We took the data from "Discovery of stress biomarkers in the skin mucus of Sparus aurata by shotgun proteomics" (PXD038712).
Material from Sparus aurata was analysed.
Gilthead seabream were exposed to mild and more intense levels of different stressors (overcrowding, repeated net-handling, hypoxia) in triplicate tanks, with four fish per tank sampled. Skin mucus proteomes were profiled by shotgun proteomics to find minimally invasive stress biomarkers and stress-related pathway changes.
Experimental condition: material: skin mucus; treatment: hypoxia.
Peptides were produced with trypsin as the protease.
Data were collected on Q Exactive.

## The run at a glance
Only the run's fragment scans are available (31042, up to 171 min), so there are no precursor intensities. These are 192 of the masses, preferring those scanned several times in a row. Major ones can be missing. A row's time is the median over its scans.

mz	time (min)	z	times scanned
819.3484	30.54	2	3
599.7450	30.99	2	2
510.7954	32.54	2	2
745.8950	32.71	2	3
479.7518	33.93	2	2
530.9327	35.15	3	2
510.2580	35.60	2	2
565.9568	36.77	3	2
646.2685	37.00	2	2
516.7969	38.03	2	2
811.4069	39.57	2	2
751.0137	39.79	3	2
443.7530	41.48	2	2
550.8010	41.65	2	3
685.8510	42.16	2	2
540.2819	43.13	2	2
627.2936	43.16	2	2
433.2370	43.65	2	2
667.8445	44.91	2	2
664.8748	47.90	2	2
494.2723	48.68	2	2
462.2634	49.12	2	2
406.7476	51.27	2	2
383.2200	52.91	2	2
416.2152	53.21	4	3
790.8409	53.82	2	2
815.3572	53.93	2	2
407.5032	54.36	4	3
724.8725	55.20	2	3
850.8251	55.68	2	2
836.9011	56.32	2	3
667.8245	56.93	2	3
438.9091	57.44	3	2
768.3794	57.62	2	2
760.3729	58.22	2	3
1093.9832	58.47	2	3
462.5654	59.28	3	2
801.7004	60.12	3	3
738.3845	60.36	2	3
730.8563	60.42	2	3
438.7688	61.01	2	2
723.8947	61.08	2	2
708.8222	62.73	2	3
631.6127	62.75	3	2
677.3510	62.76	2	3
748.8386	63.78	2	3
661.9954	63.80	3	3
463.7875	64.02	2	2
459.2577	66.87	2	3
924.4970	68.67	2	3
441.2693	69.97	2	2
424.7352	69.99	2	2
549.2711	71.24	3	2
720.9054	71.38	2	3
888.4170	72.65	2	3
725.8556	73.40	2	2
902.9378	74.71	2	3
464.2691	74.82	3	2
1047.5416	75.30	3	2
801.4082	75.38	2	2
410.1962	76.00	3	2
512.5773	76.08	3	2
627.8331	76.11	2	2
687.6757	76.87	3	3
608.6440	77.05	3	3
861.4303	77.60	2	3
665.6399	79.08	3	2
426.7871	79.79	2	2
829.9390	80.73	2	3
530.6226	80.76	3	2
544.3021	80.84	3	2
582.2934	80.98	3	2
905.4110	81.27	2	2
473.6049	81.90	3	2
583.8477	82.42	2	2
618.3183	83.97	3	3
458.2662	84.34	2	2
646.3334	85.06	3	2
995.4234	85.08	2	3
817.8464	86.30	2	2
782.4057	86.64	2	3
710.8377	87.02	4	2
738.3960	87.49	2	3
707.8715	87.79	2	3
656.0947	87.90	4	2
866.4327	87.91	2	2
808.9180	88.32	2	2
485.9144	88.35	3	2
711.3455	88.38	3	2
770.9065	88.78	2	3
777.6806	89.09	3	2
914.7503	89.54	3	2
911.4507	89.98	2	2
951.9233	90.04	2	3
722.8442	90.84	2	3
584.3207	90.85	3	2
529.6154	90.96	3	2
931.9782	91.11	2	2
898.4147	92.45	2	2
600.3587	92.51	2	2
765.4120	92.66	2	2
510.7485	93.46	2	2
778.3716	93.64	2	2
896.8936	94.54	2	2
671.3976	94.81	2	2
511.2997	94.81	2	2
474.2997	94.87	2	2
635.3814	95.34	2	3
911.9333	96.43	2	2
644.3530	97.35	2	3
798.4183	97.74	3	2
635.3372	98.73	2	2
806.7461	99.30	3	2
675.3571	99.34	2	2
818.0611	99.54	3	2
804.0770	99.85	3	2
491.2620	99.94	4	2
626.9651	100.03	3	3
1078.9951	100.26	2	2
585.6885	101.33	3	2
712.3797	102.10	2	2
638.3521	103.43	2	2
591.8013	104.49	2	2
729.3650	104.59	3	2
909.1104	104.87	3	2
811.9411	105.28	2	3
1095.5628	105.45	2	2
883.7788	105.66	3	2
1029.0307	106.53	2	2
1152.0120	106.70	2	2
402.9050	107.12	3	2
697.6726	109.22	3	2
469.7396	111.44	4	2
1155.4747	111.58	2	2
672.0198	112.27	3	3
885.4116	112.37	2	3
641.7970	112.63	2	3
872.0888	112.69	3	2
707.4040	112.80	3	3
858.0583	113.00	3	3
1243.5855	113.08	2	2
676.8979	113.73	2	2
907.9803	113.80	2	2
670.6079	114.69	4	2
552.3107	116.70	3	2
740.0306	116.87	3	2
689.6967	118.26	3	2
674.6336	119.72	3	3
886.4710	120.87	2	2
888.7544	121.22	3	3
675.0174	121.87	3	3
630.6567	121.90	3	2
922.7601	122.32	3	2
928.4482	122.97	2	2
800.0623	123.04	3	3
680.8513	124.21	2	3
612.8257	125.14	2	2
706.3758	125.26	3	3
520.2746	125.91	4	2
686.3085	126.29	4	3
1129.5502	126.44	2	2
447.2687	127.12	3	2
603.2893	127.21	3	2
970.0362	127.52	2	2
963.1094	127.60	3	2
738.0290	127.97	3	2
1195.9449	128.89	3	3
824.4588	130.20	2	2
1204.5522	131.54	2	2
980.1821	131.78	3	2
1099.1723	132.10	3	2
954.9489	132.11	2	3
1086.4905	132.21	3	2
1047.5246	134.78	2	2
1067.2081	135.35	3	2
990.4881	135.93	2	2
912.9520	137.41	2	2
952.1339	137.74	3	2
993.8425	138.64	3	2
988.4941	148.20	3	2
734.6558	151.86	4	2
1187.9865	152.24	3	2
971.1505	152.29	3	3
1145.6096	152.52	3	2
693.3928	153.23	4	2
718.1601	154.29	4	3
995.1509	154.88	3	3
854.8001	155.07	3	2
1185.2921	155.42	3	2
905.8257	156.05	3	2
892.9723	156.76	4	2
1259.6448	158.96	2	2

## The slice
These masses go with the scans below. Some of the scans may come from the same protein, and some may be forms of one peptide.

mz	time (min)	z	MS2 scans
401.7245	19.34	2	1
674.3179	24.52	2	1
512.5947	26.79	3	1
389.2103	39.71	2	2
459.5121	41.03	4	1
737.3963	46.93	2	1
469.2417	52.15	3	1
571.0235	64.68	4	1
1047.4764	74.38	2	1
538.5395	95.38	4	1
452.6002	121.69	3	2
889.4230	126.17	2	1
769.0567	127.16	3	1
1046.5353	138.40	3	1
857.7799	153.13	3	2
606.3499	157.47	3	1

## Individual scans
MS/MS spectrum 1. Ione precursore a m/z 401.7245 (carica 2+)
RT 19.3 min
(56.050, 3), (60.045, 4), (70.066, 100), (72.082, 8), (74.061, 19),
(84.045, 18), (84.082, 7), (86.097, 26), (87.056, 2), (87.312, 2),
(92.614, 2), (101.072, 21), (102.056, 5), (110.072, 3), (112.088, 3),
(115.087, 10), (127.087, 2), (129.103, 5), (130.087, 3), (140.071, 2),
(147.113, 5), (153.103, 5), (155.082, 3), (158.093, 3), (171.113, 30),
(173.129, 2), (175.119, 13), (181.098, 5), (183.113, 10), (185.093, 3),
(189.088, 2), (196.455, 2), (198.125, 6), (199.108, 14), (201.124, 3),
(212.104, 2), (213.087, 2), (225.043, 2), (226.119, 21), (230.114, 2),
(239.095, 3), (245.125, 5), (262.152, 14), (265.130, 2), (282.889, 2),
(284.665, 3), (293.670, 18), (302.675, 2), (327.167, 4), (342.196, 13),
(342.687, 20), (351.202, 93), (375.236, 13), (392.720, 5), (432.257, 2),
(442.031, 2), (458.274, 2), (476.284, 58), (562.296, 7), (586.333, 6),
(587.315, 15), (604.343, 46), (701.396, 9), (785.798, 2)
Peak annotations:
y1 +R: 175.119
y2 +S: 262.152
y3 +L: 375.236
y4 +T: 476.284
y5 +Q: 604.343
y5^2+: 302.675
y6 +P: 701.396
y6^2+: 351.202
b2 +TP: 199.108
b3 +Q: 327.167
y1-NH3: 158.093
y2-NH3: 245.125
y4-H2O: 458.274
y5-H2O: 586.333
y5-NH3: 587.315
y5-H2O^2+: 293.670
y6-H2O^2+: 342.196
y6-NH3^2+: 342.687
b2-H2O: 181.098
a1: 74.061
a2: 171.113
p-H2O^2+: 392.720
int(LS-CO): 173.129
int(LS-H2O): 183.113
int(PQ-CO): 198.125
int(LS): 201.124
int(QT-H2O): 212.104
int(PQ): 226.119
int(QT): 230.114
immonium S: 60.045
immonium P: 70.066
immonium Q-NH3: 84.045
immonium L/I: 86.097
immonium Q: 101.072
immonium R-NH3: 112.088
Proposed sequence: TPQTLSR
Certainty: 0.99
Protein: Anterior gradient 2 (AGR2, A0A671U4C8)

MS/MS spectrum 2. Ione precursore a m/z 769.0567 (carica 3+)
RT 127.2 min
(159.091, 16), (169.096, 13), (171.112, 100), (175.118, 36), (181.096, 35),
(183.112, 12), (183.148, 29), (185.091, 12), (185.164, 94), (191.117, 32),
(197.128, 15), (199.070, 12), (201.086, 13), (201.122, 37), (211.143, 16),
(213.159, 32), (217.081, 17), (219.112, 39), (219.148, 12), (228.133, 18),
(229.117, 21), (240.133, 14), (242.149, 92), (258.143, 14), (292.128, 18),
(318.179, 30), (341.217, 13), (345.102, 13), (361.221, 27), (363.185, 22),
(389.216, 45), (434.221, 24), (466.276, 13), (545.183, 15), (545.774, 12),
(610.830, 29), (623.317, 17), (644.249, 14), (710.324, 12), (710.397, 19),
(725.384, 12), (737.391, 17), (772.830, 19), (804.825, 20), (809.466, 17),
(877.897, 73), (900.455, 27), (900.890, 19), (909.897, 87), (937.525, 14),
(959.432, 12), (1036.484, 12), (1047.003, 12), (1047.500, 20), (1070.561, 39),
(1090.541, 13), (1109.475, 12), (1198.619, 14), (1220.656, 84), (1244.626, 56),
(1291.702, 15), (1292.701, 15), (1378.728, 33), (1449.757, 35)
Peak annotations:
y1 +R: 175.118
y3 +YK: 466.276
y5 +ML: 710.397
y6 +V: 809.466
y7 +Q: 937.525
y9 +PW: 1220.656
y9^2+: 610.830
y10 +A: 1291.702
y11 +S: 1378.728
y12 +A: 1449.757
y12^2+: 725.384
y19^2+: 1047.003
b2 +IV: 213.159
a2: 185.164
int(VAS-H2O): 240.133
int(VAS): 258.143
int(GGDD): 345.102
immonium W: 159.091
y19^2+ M+1: 1047.500
y10 M+1: 1292.701
Proposed sequence: IVGGDDAEVASAPWQVMLYKR
Certainty: 0.99
Protein: Prothrombin (f2, A0A671UFW5)

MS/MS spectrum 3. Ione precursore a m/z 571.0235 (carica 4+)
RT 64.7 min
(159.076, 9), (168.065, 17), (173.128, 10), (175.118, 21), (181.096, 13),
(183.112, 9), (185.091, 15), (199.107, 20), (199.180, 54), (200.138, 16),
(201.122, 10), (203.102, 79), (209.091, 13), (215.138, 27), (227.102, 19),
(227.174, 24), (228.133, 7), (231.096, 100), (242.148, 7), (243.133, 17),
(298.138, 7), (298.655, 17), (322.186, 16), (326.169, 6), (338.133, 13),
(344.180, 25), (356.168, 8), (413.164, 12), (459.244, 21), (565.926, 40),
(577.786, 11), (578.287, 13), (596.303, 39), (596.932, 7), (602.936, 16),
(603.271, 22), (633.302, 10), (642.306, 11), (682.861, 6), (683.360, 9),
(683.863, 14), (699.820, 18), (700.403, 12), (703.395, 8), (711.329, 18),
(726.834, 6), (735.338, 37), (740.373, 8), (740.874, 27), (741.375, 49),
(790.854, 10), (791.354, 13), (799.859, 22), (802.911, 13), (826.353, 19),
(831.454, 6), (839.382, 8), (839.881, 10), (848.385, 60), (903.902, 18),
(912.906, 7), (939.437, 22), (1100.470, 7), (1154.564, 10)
Peak annotations:
y1 +R: 175.118
y2 +F: 322.186
y3 +H: 459.244
y4 +H: 596.303
y4^2+: 298.655
y5 +D: 711.329
y5^2+: 356.168
y6 +D: 826.353
y7 +L: 939.437
y9 +SK: 1154.564
y9^2+: 577.786
y10^2+ +E: 642.306
y11^2+ +D: 699.820
y12^2+ +A: 735.338
y13^2+ +E: 799.859
y14^2+ +P: 848.385
y14^3+: 565.926
y15^2+ +E: 912.906
b2 +TE: 231.096
b3 +L: 344.180
b6 +IEP: 683.360
y10-H2O^2+: 633.302
y13-H2O^2+: 790.854
y14-H2O^2+: 839.382
y15-H2O^2+: 903.902
b3-H2O: 326.169
a2: 203.102
int(EP-CO): 199.107
int(LI-CO): 199.180
int(EP-H2O): 209.091
int(EL-CO): 215.138
int(EP): 227.102
int(LI): 227.174
int(EL): 243.133
int(PEA): 298.138
int(PEAD): 413.164
y9^2+ M+1: 578.287
y13-H2O^2+ M+1: 791.354
y14-H2O^2+ M+1: 839.881
Proposed sequence: TELIEPEADESKLDDHHFR
Certainty: 0.99
Protein: SERPINE1 mRNA binding protein 1a (SERBP1, A0A671W122)

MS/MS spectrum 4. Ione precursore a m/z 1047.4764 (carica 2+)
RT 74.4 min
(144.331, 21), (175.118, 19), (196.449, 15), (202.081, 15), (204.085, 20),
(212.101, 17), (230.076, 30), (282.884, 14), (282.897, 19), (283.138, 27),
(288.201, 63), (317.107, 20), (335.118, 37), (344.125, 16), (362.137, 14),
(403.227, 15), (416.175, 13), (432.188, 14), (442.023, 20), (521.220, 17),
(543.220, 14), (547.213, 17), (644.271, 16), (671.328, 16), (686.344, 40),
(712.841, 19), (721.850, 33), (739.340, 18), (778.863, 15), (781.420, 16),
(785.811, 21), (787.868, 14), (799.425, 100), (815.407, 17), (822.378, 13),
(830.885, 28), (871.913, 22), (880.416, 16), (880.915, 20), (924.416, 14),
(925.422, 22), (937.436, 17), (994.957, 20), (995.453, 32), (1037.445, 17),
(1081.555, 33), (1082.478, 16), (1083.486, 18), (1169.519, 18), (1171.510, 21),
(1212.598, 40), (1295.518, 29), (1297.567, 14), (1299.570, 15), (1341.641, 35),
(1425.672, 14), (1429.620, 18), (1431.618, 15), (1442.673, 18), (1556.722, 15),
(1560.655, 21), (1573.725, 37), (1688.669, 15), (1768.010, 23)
Peak annotations:
y3 +NDS: 335.118
y5 +SV: 521.220
y12: 1295.518
b6: 686.344
b7 +L: 799.425
b10 +PNA: 1081.555
b11 +M: 1212.598
b12 +E: 1341.641
b12^2+: 671.328
b13 +T: 1442.673
b13^2+: 721.850
b14 +M: 1573.725
b15^2+ +S: 830.885
b16^2+ +V: 880.416
b17^2+ +N: 937.436
b18^2+ +D: 994.957
y3-H2O: 317.107
y4-H2O: 416.175
b7-H2O: 781.420
b13-NH3: 1425.672
b13-H2O^2+: 712.841
b14-NH3: 1556.722
b14-NH3^2+: 778.863
b15-NH3^2+: 822.378
b16-NH3^2+: 871.913
int(ND-CO): 202.081
int(PN): 212.101
int(ND): 230.076
int(PNA): 283.138
int(MET-H2O): 344.125
int(MET): 362.137
int(MSVN): 432.188
int(PNAME): 543.220
int(PNAMET): 644.271
b16^2+ M+1: 880.915
b18^2+ M+1: 995.453
Proposed sequence: KKQEGDLPNAMETMSVNDS
Certainty: 0.99
Protein: Serine--tRNA ligase, cytoplasmic (SARS1, A0A671UBC4)

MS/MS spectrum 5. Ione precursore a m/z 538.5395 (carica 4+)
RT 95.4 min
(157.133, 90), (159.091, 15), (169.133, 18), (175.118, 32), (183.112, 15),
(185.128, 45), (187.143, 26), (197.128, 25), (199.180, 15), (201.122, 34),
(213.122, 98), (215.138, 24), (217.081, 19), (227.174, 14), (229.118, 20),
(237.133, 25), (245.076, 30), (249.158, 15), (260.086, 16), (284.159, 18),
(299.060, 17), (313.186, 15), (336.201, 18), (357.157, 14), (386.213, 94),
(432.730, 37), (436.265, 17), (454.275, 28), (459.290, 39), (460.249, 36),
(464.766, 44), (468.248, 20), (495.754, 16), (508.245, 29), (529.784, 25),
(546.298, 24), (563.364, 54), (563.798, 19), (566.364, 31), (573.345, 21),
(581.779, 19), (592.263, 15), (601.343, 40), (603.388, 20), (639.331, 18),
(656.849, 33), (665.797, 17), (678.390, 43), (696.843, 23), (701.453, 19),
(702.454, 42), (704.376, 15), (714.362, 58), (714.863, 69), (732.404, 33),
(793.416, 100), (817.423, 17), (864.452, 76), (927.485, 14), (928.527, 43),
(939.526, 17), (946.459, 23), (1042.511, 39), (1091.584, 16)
Peak annotations:
y4: 459.290
y6 +C(cam)L: 732.404
y8 +PV: 928.527
y8^2+: 464.766
y9 +Y: 1091.584
y9^2+: 546.298
b4: 454.275
b5 +F: 601.343
b7 +TD: 817.423
b8 +E: 946.459
b2-NH3: 237.133
b3-NH3: 336.201
b4-H2O: 436.265
b9-NH3: 1042.511
a5: 573.345
int(PSK): 313.186
int(PVC(cam)): 357.157
Proposed sequence: RPVTFTDEIYPVC(cam)LPSKK via the M+1 peak
Certainty: 0.90
Protein: Prothrombin (f2, A0A671UFW5)

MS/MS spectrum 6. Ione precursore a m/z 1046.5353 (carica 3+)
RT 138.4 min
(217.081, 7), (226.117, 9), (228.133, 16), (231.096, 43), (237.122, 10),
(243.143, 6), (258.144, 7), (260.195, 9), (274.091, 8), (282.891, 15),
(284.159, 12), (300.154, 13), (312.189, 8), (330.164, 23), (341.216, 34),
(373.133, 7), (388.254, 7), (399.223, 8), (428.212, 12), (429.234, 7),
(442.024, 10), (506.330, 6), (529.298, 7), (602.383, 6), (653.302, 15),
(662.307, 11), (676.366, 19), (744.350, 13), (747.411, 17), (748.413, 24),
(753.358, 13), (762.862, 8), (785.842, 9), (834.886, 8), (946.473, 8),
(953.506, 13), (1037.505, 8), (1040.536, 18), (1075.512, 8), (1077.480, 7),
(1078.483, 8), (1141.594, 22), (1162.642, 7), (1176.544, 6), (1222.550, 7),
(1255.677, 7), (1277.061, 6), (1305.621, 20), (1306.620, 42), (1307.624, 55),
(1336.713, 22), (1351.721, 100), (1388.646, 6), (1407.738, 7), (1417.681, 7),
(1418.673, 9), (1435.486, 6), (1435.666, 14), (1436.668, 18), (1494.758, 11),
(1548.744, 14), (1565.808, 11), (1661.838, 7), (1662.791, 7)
Peak annotations:
y2 +LK: 260.195
y3 +Q: 388.254
y5 +TL: 602.383
y8 +GMY: 953.506
y9 +S: 1040.536
y10 +T: 1141.594
y12 +PL: 1351.721
y12^2+: 676.366
b2 +TE: 231.096
b3 +V: 330.164
b4 +V: 429.234
b11: 1222.550
b12^2+ +T: 662.307
y6-NH3: 748.413
b12-H2O^2+: 653.302
b14-H2O^2+: 753.358
b15-H2O^2+: 834.886
int(NK): 243.143
int(PLT): 312.189
int(PLTS): 399.223
int(VVDN): 428.212
Proposed sequence: TEVVDNKDGTYTVTYVPLTSGMYTLQLK via the M+1 peak
Certainty: 0.90
Protein: Filamin B (FLNB, A0A671XU40)

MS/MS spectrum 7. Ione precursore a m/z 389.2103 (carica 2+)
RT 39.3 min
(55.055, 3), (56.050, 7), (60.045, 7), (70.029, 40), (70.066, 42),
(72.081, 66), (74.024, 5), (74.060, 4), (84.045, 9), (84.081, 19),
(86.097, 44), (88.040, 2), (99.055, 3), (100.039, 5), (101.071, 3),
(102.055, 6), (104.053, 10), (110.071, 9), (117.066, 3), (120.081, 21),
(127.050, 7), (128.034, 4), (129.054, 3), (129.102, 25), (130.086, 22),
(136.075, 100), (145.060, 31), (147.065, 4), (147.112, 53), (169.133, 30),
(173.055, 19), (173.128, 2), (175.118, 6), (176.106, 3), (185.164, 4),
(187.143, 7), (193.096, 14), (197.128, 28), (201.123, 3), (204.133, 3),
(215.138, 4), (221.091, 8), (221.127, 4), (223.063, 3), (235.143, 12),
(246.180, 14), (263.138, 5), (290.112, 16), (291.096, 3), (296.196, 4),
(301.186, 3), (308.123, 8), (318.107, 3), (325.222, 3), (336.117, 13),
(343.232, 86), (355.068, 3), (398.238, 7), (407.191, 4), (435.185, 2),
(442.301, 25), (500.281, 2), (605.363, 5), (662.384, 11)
Peak annotations:
y1 +K: 147.112
y3 +VP: 343.232
b4: 435.185
y1-H2O: 129.102
y1-NH3: 130.086
y3-H2O: 325.222
a1: 74.060
a4: 407.191
immonium P: 70.066
immonium V: 72.081
immonium K-NH3: 84.081
immonium D: 88.040
immonium F: 120.081
Proposed sequence: TAFDVPK
Certainty: 0.20
Next best: TAFDPVK 0.05
Protein: Coronin (CORO1C, A0A671XDG5), if the peptide is right

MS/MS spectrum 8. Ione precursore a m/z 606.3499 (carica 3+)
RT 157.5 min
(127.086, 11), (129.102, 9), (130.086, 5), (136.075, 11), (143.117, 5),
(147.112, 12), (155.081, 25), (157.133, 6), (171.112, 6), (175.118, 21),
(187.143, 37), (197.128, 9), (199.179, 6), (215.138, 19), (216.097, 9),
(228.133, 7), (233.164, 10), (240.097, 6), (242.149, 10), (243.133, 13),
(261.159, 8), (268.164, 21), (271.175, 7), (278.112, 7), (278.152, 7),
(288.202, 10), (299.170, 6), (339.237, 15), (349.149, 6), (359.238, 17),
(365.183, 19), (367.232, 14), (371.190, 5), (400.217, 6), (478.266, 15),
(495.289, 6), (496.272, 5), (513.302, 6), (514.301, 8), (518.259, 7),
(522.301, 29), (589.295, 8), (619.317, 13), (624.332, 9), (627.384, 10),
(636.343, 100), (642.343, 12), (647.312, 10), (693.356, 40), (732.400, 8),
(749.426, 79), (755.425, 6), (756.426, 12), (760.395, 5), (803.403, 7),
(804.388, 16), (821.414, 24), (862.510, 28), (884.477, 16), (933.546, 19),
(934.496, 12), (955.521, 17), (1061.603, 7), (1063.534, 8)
Peak annotations:
y1 +R: 175.118
y2 +L: 288.202
y3 +A: 359.238
y4 +Y: 522.301
y5 +N: 636.343
y6 +I: 749.426
y7 +L: 862.510
y8 +A: 933.546
y9 +Q: 1061.603
b2 +GP: 155.081
b3 +L: 268.164
b4 +V: 367.232
b5 +F: 514.301
b6 +L: 627.384
b7 +E: 756.426
b8 +Q: 884.477
b9 +A: 955.521
y2-NH3: 271.175
y5-NH3: 619.317
y6-NH3: 732.400
a2: 127.086
a4: 339.237
int(IN): 228.133
int(FL-CO): 233.164
int(LE): 243.133
int(FL): 261.159
int(NY): 278.112
int(NYA): 349.149
int(LEQ): 371.190
int(FLEQ): 518.259
immonium Y: 136.075
Proposed sequence: GPLVFLEQALINYALR
Certainty: 0.99
Protein: Serine--tRNA ligase, cytoplasmic (SARS1, A0A671UBC4)
Another precursor seems to contribute: TLQGLEIELQSQLSMK, charge 3, m/z 606.66; its peaks: y1 147.112, b2 215.138, y2 278.152, y3 365.183, b4 400.217, y4 478.266, b5 513.302, b6 642.343, y6 693.356, b7 755.425, y7 821.414, y8 934.496, y9 1063.534

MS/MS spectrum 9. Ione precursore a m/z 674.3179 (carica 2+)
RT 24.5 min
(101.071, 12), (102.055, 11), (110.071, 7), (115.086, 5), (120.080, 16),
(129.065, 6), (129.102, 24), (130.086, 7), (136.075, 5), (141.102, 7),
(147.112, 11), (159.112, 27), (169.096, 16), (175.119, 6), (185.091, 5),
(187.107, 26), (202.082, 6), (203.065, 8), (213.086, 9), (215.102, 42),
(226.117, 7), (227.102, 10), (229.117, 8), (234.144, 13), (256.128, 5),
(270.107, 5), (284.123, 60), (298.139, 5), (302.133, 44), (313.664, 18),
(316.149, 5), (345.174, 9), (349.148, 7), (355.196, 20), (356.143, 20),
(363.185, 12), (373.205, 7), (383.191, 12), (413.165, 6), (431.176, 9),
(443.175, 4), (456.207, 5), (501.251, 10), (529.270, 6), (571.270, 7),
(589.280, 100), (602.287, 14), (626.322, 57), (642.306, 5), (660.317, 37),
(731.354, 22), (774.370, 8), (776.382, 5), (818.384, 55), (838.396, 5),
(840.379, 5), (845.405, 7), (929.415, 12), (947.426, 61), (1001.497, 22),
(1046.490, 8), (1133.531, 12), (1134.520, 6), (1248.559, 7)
Peak annotations:
y1 +K: 147.112
y2 +S: 234.144
y3 +E: 363.185
y5 +PE: 589.280
y6 +A: 660.317
y7 +A: 731.354
y8 +S: 818.384
y9 +E: 947.426
y10 +V: 1046.490
y11 +S: 1133.531
y12 +D: 1248.559
b2 +VD: 215.102
b3 +S: 302.133
y1-H2O: 129.102
y1-NH3: 130.086
y3-H2O: 345.174
y5-H2O: 571.270
y6-H2O: 642.306
y9-H2O: 929.415
b3-H2O: 284.123
b4-H2O: 383.191
b9-H2O: 838.396
a2: 187.107
int(AP-CO): 141.102
int(AP): 169.096
int(DS): 203.065
int(PE): 227.102
int(VE): 229.117
int(APE): 298.139
int(SVE): 316.149
int(PEE): 356.143
int(DSVE): 431.176
int(PEES): 443.175
immonium E: 102.055
Proposed sequence: VDSVESAAPEESK
Certainty: 0.99
Protein: DNA (cytosine-5)-methyltransferase (DNMT1, A0A671WWL9)

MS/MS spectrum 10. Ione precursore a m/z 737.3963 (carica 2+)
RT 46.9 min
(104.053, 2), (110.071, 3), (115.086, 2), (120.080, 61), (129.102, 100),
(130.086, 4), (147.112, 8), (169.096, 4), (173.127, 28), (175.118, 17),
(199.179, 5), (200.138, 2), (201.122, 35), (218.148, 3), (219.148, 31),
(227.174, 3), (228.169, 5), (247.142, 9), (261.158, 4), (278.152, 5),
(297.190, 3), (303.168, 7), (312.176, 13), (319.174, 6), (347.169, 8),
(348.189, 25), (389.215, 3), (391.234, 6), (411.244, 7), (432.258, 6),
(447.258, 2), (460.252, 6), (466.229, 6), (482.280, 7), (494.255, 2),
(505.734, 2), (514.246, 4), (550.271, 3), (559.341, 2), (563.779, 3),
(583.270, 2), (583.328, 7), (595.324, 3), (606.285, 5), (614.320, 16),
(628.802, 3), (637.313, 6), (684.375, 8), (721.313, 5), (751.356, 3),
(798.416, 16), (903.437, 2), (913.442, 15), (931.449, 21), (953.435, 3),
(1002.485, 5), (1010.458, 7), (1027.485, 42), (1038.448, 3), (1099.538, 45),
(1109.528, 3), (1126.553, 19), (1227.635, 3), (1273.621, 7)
Peak annotations:
y1 +K: 147.112
y2 +A: 218.148
y5 +QEM: 606.285
y6 +D: 721.313
y8 +PI: 931.449
y8^2+: 466.229
y9 +A: 1002.485
y10 +P: 1099.538
y10^2+: 550.271
y11 +K: 1227.635
y11^2+: 614.320
b2 +FV: 247.142
y1-H2O: 129.102
y1-NH3: 130.086
y2-H2O: 200.138
y2-NH3: 201.122
y8-H2O: 913.442
b6-NH3^2+: 312.176
a2: 219.148
int(PA): 169.096
int(VK): 228.169
int(KPA): 297.190
int(PAPID): 494.255
int(PIDQE): 583.270
immonium M: 104.053
immonium F: 120.080
Proposed sequence: FVKPAPIDQEMAK
Certainty: 0.90
Protein: Serine--tRNA ligase, cytoplasmic (SARS1, A0A671UBC4)
Another precursor seems to contribute: SLFVNDNTTAVHR, charge 2, m/z 737.38; its peaks: y1 175.118, b3 348.189, y3 411.244, b4 447.258, y4 482.280, y5 583.328, y6 684.375, y7 798.416, y9 1027.485, y10 1126.553, y11 1273.621

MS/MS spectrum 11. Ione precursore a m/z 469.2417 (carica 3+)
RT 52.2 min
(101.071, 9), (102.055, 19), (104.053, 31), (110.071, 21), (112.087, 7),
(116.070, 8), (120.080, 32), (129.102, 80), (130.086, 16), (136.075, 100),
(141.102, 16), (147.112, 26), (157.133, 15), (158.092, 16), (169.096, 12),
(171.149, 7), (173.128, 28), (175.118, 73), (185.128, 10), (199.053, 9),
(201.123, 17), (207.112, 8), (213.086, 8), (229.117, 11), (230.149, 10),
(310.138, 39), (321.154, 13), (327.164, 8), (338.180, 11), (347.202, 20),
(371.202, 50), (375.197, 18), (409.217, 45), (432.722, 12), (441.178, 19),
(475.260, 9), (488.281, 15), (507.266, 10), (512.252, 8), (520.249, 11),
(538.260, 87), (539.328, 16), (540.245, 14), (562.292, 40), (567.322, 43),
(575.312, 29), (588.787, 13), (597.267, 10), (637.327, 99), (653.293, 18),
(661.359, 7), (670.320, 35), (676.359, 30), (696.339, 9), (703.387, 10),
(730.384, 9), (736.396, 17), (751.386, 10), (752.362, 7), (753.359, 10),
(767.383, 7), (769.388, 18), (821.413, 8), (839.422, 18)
Peak annotations:
y1 +R: 175.118
y2 +Y: 338.180
y3 +A: 409.217
y4 +E: 538.260
y5 +V: 637.327
y6 +V: 736.396
y10^2+: 588.787
b2 +TK: 230.149
b6: 670.320
b7 +V: 769.388
y1-NH3: 158.092
y2-NH3: 321.154
y4-H2O: 520.249
b6-NH3: 653.293
b7-NH3: 752.362
int(VE-CO): 201.123
int(PD): 213.086
int(VE): 229.117
int(PPD): 310.138
int(PPDM): 441.178
int(PPDMV): 540.245
immonium E: 102.055
immonium M: 104.053
immonium R-NH3: 112.087
immonium Y: 136.075
Proposed sequence: TKPPDMVVEAYR
Certainty: 0.98
Protein: Pyridoxal phosphate homeostasis protein (PLPBP, A0A671TTM1)

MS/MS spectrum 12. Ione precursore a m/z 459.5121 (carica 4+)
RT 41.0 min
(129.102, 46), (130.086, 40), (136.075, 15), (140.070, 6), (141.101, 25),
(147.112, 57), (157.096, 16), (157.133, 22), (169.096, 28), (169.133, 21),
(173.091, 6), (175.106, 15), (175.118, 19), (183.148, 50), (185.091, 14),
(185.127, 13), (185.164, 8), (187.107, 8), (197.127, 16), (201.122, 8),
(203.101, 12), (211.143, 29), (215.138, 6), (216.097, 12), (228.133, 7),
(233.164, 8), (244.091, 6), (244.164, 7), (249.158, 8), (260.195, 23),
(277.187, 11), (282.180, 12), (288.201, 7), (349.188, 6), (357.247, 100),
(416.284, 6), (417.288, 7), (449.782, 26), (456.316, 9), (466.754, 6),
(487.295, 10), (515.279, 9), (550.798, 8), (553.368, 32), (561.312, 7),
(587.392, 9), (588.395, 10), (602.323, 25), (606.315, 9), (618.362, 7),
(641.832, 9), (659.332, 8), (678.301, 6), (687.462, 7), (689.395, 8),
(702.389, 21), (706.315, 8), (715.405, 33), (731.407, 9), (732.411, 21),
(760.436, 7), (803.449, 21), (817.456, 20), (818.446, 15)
Peak annotations:
y1 +K: 147.112
y2 +L: 260.195
y3 +P: 357.247
y4 +V: 456.316
y5 +P: 553.368
y5^2+: 277.187
b2 +AP: 169.096
b3 +L: 282.180
b11^2+: 606.315
b12^2+ +A: 641.832
y1-H2O: 129.102
y1-NH3: 130.086
a2: 141.101
int(KKEE): 515.279
Proposed sequence: APLADKKEETQAPVPLK
Certainty: 0.99
Protein: SERPINE1 mRNA binding protein 1a (SERBP1, A0A671W122)

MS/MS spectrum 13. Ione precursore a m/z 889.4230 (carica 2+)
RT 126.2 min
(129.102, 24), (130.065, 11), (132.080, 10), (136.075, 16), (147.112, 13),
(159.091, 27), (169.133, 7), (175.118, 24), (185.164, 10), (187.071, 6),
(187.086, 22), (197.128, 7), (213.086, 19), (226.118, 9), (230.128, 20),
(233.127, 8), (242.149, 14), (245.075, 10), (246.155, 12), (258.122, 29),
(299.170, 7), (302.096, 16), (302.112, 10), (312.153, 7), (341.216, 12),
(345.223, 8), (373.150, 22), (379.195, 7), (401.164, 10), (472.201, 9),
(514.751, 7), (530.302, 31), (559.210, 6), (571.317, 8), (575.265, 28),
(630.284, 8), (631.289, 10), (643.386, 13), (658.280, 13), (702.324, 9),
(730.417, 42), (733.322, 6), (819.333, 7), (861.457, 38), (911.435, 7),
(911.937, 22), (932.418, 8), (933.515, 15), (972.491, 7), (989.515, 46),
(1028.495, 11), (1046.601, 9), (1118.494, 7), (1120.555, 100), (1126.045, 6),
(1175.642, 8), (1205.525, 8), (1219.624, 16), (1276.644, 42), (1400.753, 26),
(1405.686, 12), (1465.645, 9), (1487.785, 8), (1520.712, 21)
Peak annotations:
y1 +R: 175.118
y2 +A: 246.155
y3 +V: 345.223
y5 +GQ: 530.302
y6 +L: 643.386
y7 +S: 730.417
y8 +M: 861.457
y9 +Q: 989.515
y10 +M: 1120.555
y11 +V: 1219.624
y12 +G: 1276.644
y13 +E: 1405.686
y14 +D: 1520.712
b2 +AW: 258.122
b3 +D: 373.150
b5 +EG: 559.210
b6 +V: 658.280
y9-NH3: 972.491
a2: 230.128
a6: 630.284
int(EG): 187.071
int(DE): 245.075
int(LGQ): 299.170
int(DEG): 302.096
int(WD): 302.112
int(DEGV): 401.164
immonium W: 159.091
Proposed sequence: AWDEGVMQMSLGQVAR
Certainty: 0.99
Protein: peptidylprolyl isomerase (LOC115572251, A0A671TUY9)
Another precursor seems to contribute: KYSPQEIAMATVTALR, charge 2, m/z 889.98; its peaks: b3 379.195, y9 933.515, y10 1046.601, y11 1175.642, y13 1400.753, y14 1487.785

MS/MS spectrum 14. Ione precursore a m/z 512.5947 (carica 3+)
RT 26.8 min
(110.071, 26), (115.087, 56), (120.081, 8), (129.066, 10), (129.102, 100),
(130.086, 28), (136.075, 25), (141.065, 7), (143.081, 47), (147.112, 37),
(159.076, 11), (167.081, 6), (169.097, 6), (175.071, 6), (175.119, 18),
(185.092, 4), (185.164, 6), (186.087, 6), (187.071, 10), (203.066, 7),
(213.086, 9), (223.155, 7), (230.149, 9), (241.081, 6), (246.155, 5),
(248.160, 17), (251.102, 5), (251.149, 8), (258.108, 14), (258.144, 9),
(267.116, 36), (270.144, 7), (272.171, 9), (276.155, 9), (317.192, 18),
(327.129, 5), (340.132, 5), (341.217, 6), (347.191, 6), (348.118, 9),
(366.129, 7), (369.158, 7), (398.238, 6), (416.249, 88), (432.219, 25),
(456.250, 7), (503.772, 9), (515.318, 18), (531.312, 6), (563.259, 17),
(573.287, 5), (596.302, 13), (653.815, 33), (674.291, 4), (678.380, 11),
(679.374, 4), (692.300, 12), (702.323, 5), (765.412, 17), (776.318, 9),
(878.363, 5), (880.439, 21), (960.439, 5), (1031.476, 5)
Peak annotations:
y1 +K: 147.112
y2 +E: 276.155
y3 +A: 347.191
y5 +LA: 531.312
y10^2+: 596.302
y11^2+ +D: 653.815
b2 +TK: 230.149
y1-H2O: 129.102
y1-NH3: 130.086
y2-H2O: 258.144
immonium Y: 136.075
Proposed sequence: TKDERYPDLAAEK
Certainty: 0.99
Protein: Coiled-coil domain-containing protein 25 (CCDC25, A0A671VV61)

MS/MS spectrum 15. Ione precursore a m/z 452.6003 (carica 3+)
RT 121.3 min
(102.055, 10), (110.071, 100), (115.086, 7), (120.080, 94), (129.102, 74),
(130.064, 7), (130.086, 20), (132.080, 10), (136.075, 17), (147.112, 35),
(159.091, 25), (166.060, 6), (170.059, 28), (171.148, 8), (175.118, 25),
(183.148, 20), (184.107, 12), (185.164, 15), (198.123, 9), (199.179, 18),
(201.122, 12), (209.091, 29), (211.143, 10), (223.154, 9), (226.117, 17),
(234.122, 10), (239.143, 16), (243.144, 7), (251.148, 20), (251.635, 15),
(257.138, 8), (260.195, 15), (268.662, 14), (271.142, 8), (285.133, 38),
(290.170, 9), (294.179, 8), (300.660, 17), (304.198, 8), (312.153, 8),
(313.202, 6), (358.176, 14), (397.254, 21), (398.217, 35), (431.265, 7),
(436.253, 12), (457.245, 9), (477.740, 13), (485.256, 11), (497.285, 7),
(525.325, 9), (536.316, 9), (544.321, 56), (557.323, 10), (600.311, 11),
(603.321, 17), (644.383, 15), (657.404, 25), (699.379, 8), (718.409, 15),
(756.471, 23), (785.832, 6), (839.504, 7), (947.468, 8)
Peak annotations:
y1 +K: 147.112
y2 +L: 260.195
y3 +H: 397.254
y4 +F: 544.321
y5 +I: 657.404
y6 +V: 756.471
y9^2+ +PLM(ox): 557.323
b2 +NK: 243.144
b5 +PLM(ox): 600.311
b5^2+: 300.660
b6 +V: 699.379
y1-H2O: 129.102
y1-NH3: 130.086
y7-CH4SO: 839.504
y9-CH4SO^2+: 525.325
b2-NH3: 226.117
b4-NH3: 436.253
b5-CH4SO: 536.316
p-CH4SO^3+: 431.265
int(PL-CO): 183.148
int(PL): 211.143
int(HL-CO): 223.154
int(HL): 251.148
int(FH-CO): 257.138
int(FH): 285.133
int(PLM(ox)): 358.176
int(IFH): 398.217
int(PLM(ox)V): 457.245
int(VIFH): 497.285
immonium H: 110.071
immonium F: 120.080
Proposed sequence: NKPLM(ox)VIFHLK
Certainty: 0.99
Protein: Anterior gradient 2 (AGR2, A0A671U4C8)

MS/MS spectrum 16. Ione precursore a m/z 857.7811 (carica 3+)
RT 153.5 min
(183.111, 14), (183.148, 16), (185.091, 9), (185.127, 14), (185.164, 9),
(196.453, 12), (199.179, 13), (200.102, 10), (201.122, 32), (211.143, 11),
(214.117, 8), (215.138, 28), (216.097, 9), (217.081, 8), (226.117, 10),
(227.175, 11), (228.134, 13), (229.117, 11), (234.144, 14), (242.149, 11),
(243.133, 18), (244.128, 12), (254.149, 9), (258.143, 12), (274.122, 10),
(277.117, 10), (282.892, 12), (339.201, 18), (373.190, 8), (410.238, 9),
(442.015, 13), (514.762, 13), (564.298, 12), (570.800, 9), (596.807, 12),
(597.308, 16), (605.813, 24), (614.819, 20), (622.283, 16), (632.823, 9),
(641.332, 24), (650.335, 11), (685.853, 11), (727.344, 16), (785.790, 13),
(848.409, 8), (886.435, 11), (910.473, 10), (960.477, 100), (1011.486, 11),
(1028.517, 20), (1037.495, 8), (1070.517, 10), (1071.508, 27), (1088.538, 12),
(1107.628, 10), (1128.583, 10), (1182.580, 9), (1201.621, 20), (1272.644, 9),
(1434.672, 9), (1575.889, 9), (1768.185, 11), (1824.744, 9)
Peak annotations:
y2 +SK: 234.144
y6: 622.283
y9 +PLQ: 960.477
y10 +Q: 1088.538
y11 +L: 1201.621
y12 +A: 1272.644
b3 +QML: 373.190
b7: 886.435
b9 +AA: 1028.517
b9^2+: 514.762
b10^2+ +V: 564.298
b11^2+ +T: 614.819
b12^2+ +A: 650.335
b13^2+ +A: 685.853
y10-H2O: 1070.517
y10-NH3: 1071.508
b9-NH3: 1011.486
b11-H2O^2+: 605.813
b12-H2O^2+: 641.332
int(VT-H2O): 183.111
int(PL-CO): 183.148
int(AL): 185.127
int(QA): 200.102
int(VT): 201.122
int(PL): 211.143
int(LE-CO): 215.138
int(QP): 226.117
int(LD): 229.117
int(LQ): 242.149
int(LE): 243.133
int(TAA): 244.128
int(AAM): 274.122
int(LQP): 339.201
int(ALQP): 410.238
Proposed sequence: QMLERLDAAVTAALQPLQAAMDSK
Certainty: 0.90
Protein: Cysteine--tRNA ligase, cytoplasmic (CARS1, A0A671X7Q2)

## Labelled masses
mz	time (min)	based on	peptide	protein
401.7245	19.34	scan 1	TPQTLSR	AGR2
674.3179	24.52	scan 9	VDSVESAAPEESK	DNMT1
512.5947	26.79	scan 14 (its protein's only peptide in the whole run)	TKDERYPDLAAEK	CCDC25 (rests on one peptide)
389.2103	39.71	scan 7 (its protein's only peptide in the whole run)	TAFDVPK (only a guess)	CORO1C, if the peptide is right (rests on one peptide)
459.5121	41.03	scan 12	APLADKKEETQAPVPLK	SERBP1
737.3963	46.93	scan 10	FVKPAPIDQEMAK	SARS1
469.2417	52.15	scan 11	TKPPDMVVEAYR	PLPBP
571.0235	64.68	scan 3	TELIEPEADESKLDDHHFR	SERBP1
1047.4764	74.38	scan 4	KKQEGDLPNAMETMSVNDS	SARS1
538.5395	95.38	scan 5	RPVTFTDEIYPVC(cam)LPSKK via the M+1 peak	Prothrombin (A0A671UFW5)
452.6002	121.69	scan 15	NKPLM(ox)VIFHLK	AGR2
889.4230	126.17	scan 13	AWDEGVMQMSLGQVAR	peptidylprolyl isomerase (A0A671TUY9)
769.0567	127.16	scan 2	IVGGDDAEVASAPWQVMLYKR	Prothrombin (A0A671UFW5)
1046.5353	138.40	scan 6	TEVVDNKDGTYTVTYVPLTSGMYTLQLK via the M+1 peak	FLNB
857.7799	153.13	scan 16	QMLERLDAAVTAALQPLQAAMDSK	CARS1
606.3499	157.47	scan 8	GPLVFLEQALINYALR	SARS1

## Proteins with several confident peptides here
- Scans 1 and 15: 2 peptides of Anterior gradient 2 (AGR2, A0A671U4C8). These scans cover residues 53-59 and 82-92 of its 189 residues.
- Scans 2 and 5: 2 peptides of Prothrombin (f2, A0A671UFW5). These scans cover residues 371-391 and 477-494 of its 633 residues.
- Scans 3 and 12: 2 peptides of SERPINE1 mRNA binding protein 1a (SERBP1, A0A671W122). These scans cover residues 67-83 and 304-322 of its 406 residues.
- Scans 4, 8 and 10: 3 peptides of Serine--tRNA ligase, cytoplasmic (SARS1, A0A671UBC4). These scans cover residues 240-255, 512-524 and 535-553 of its 553 residues.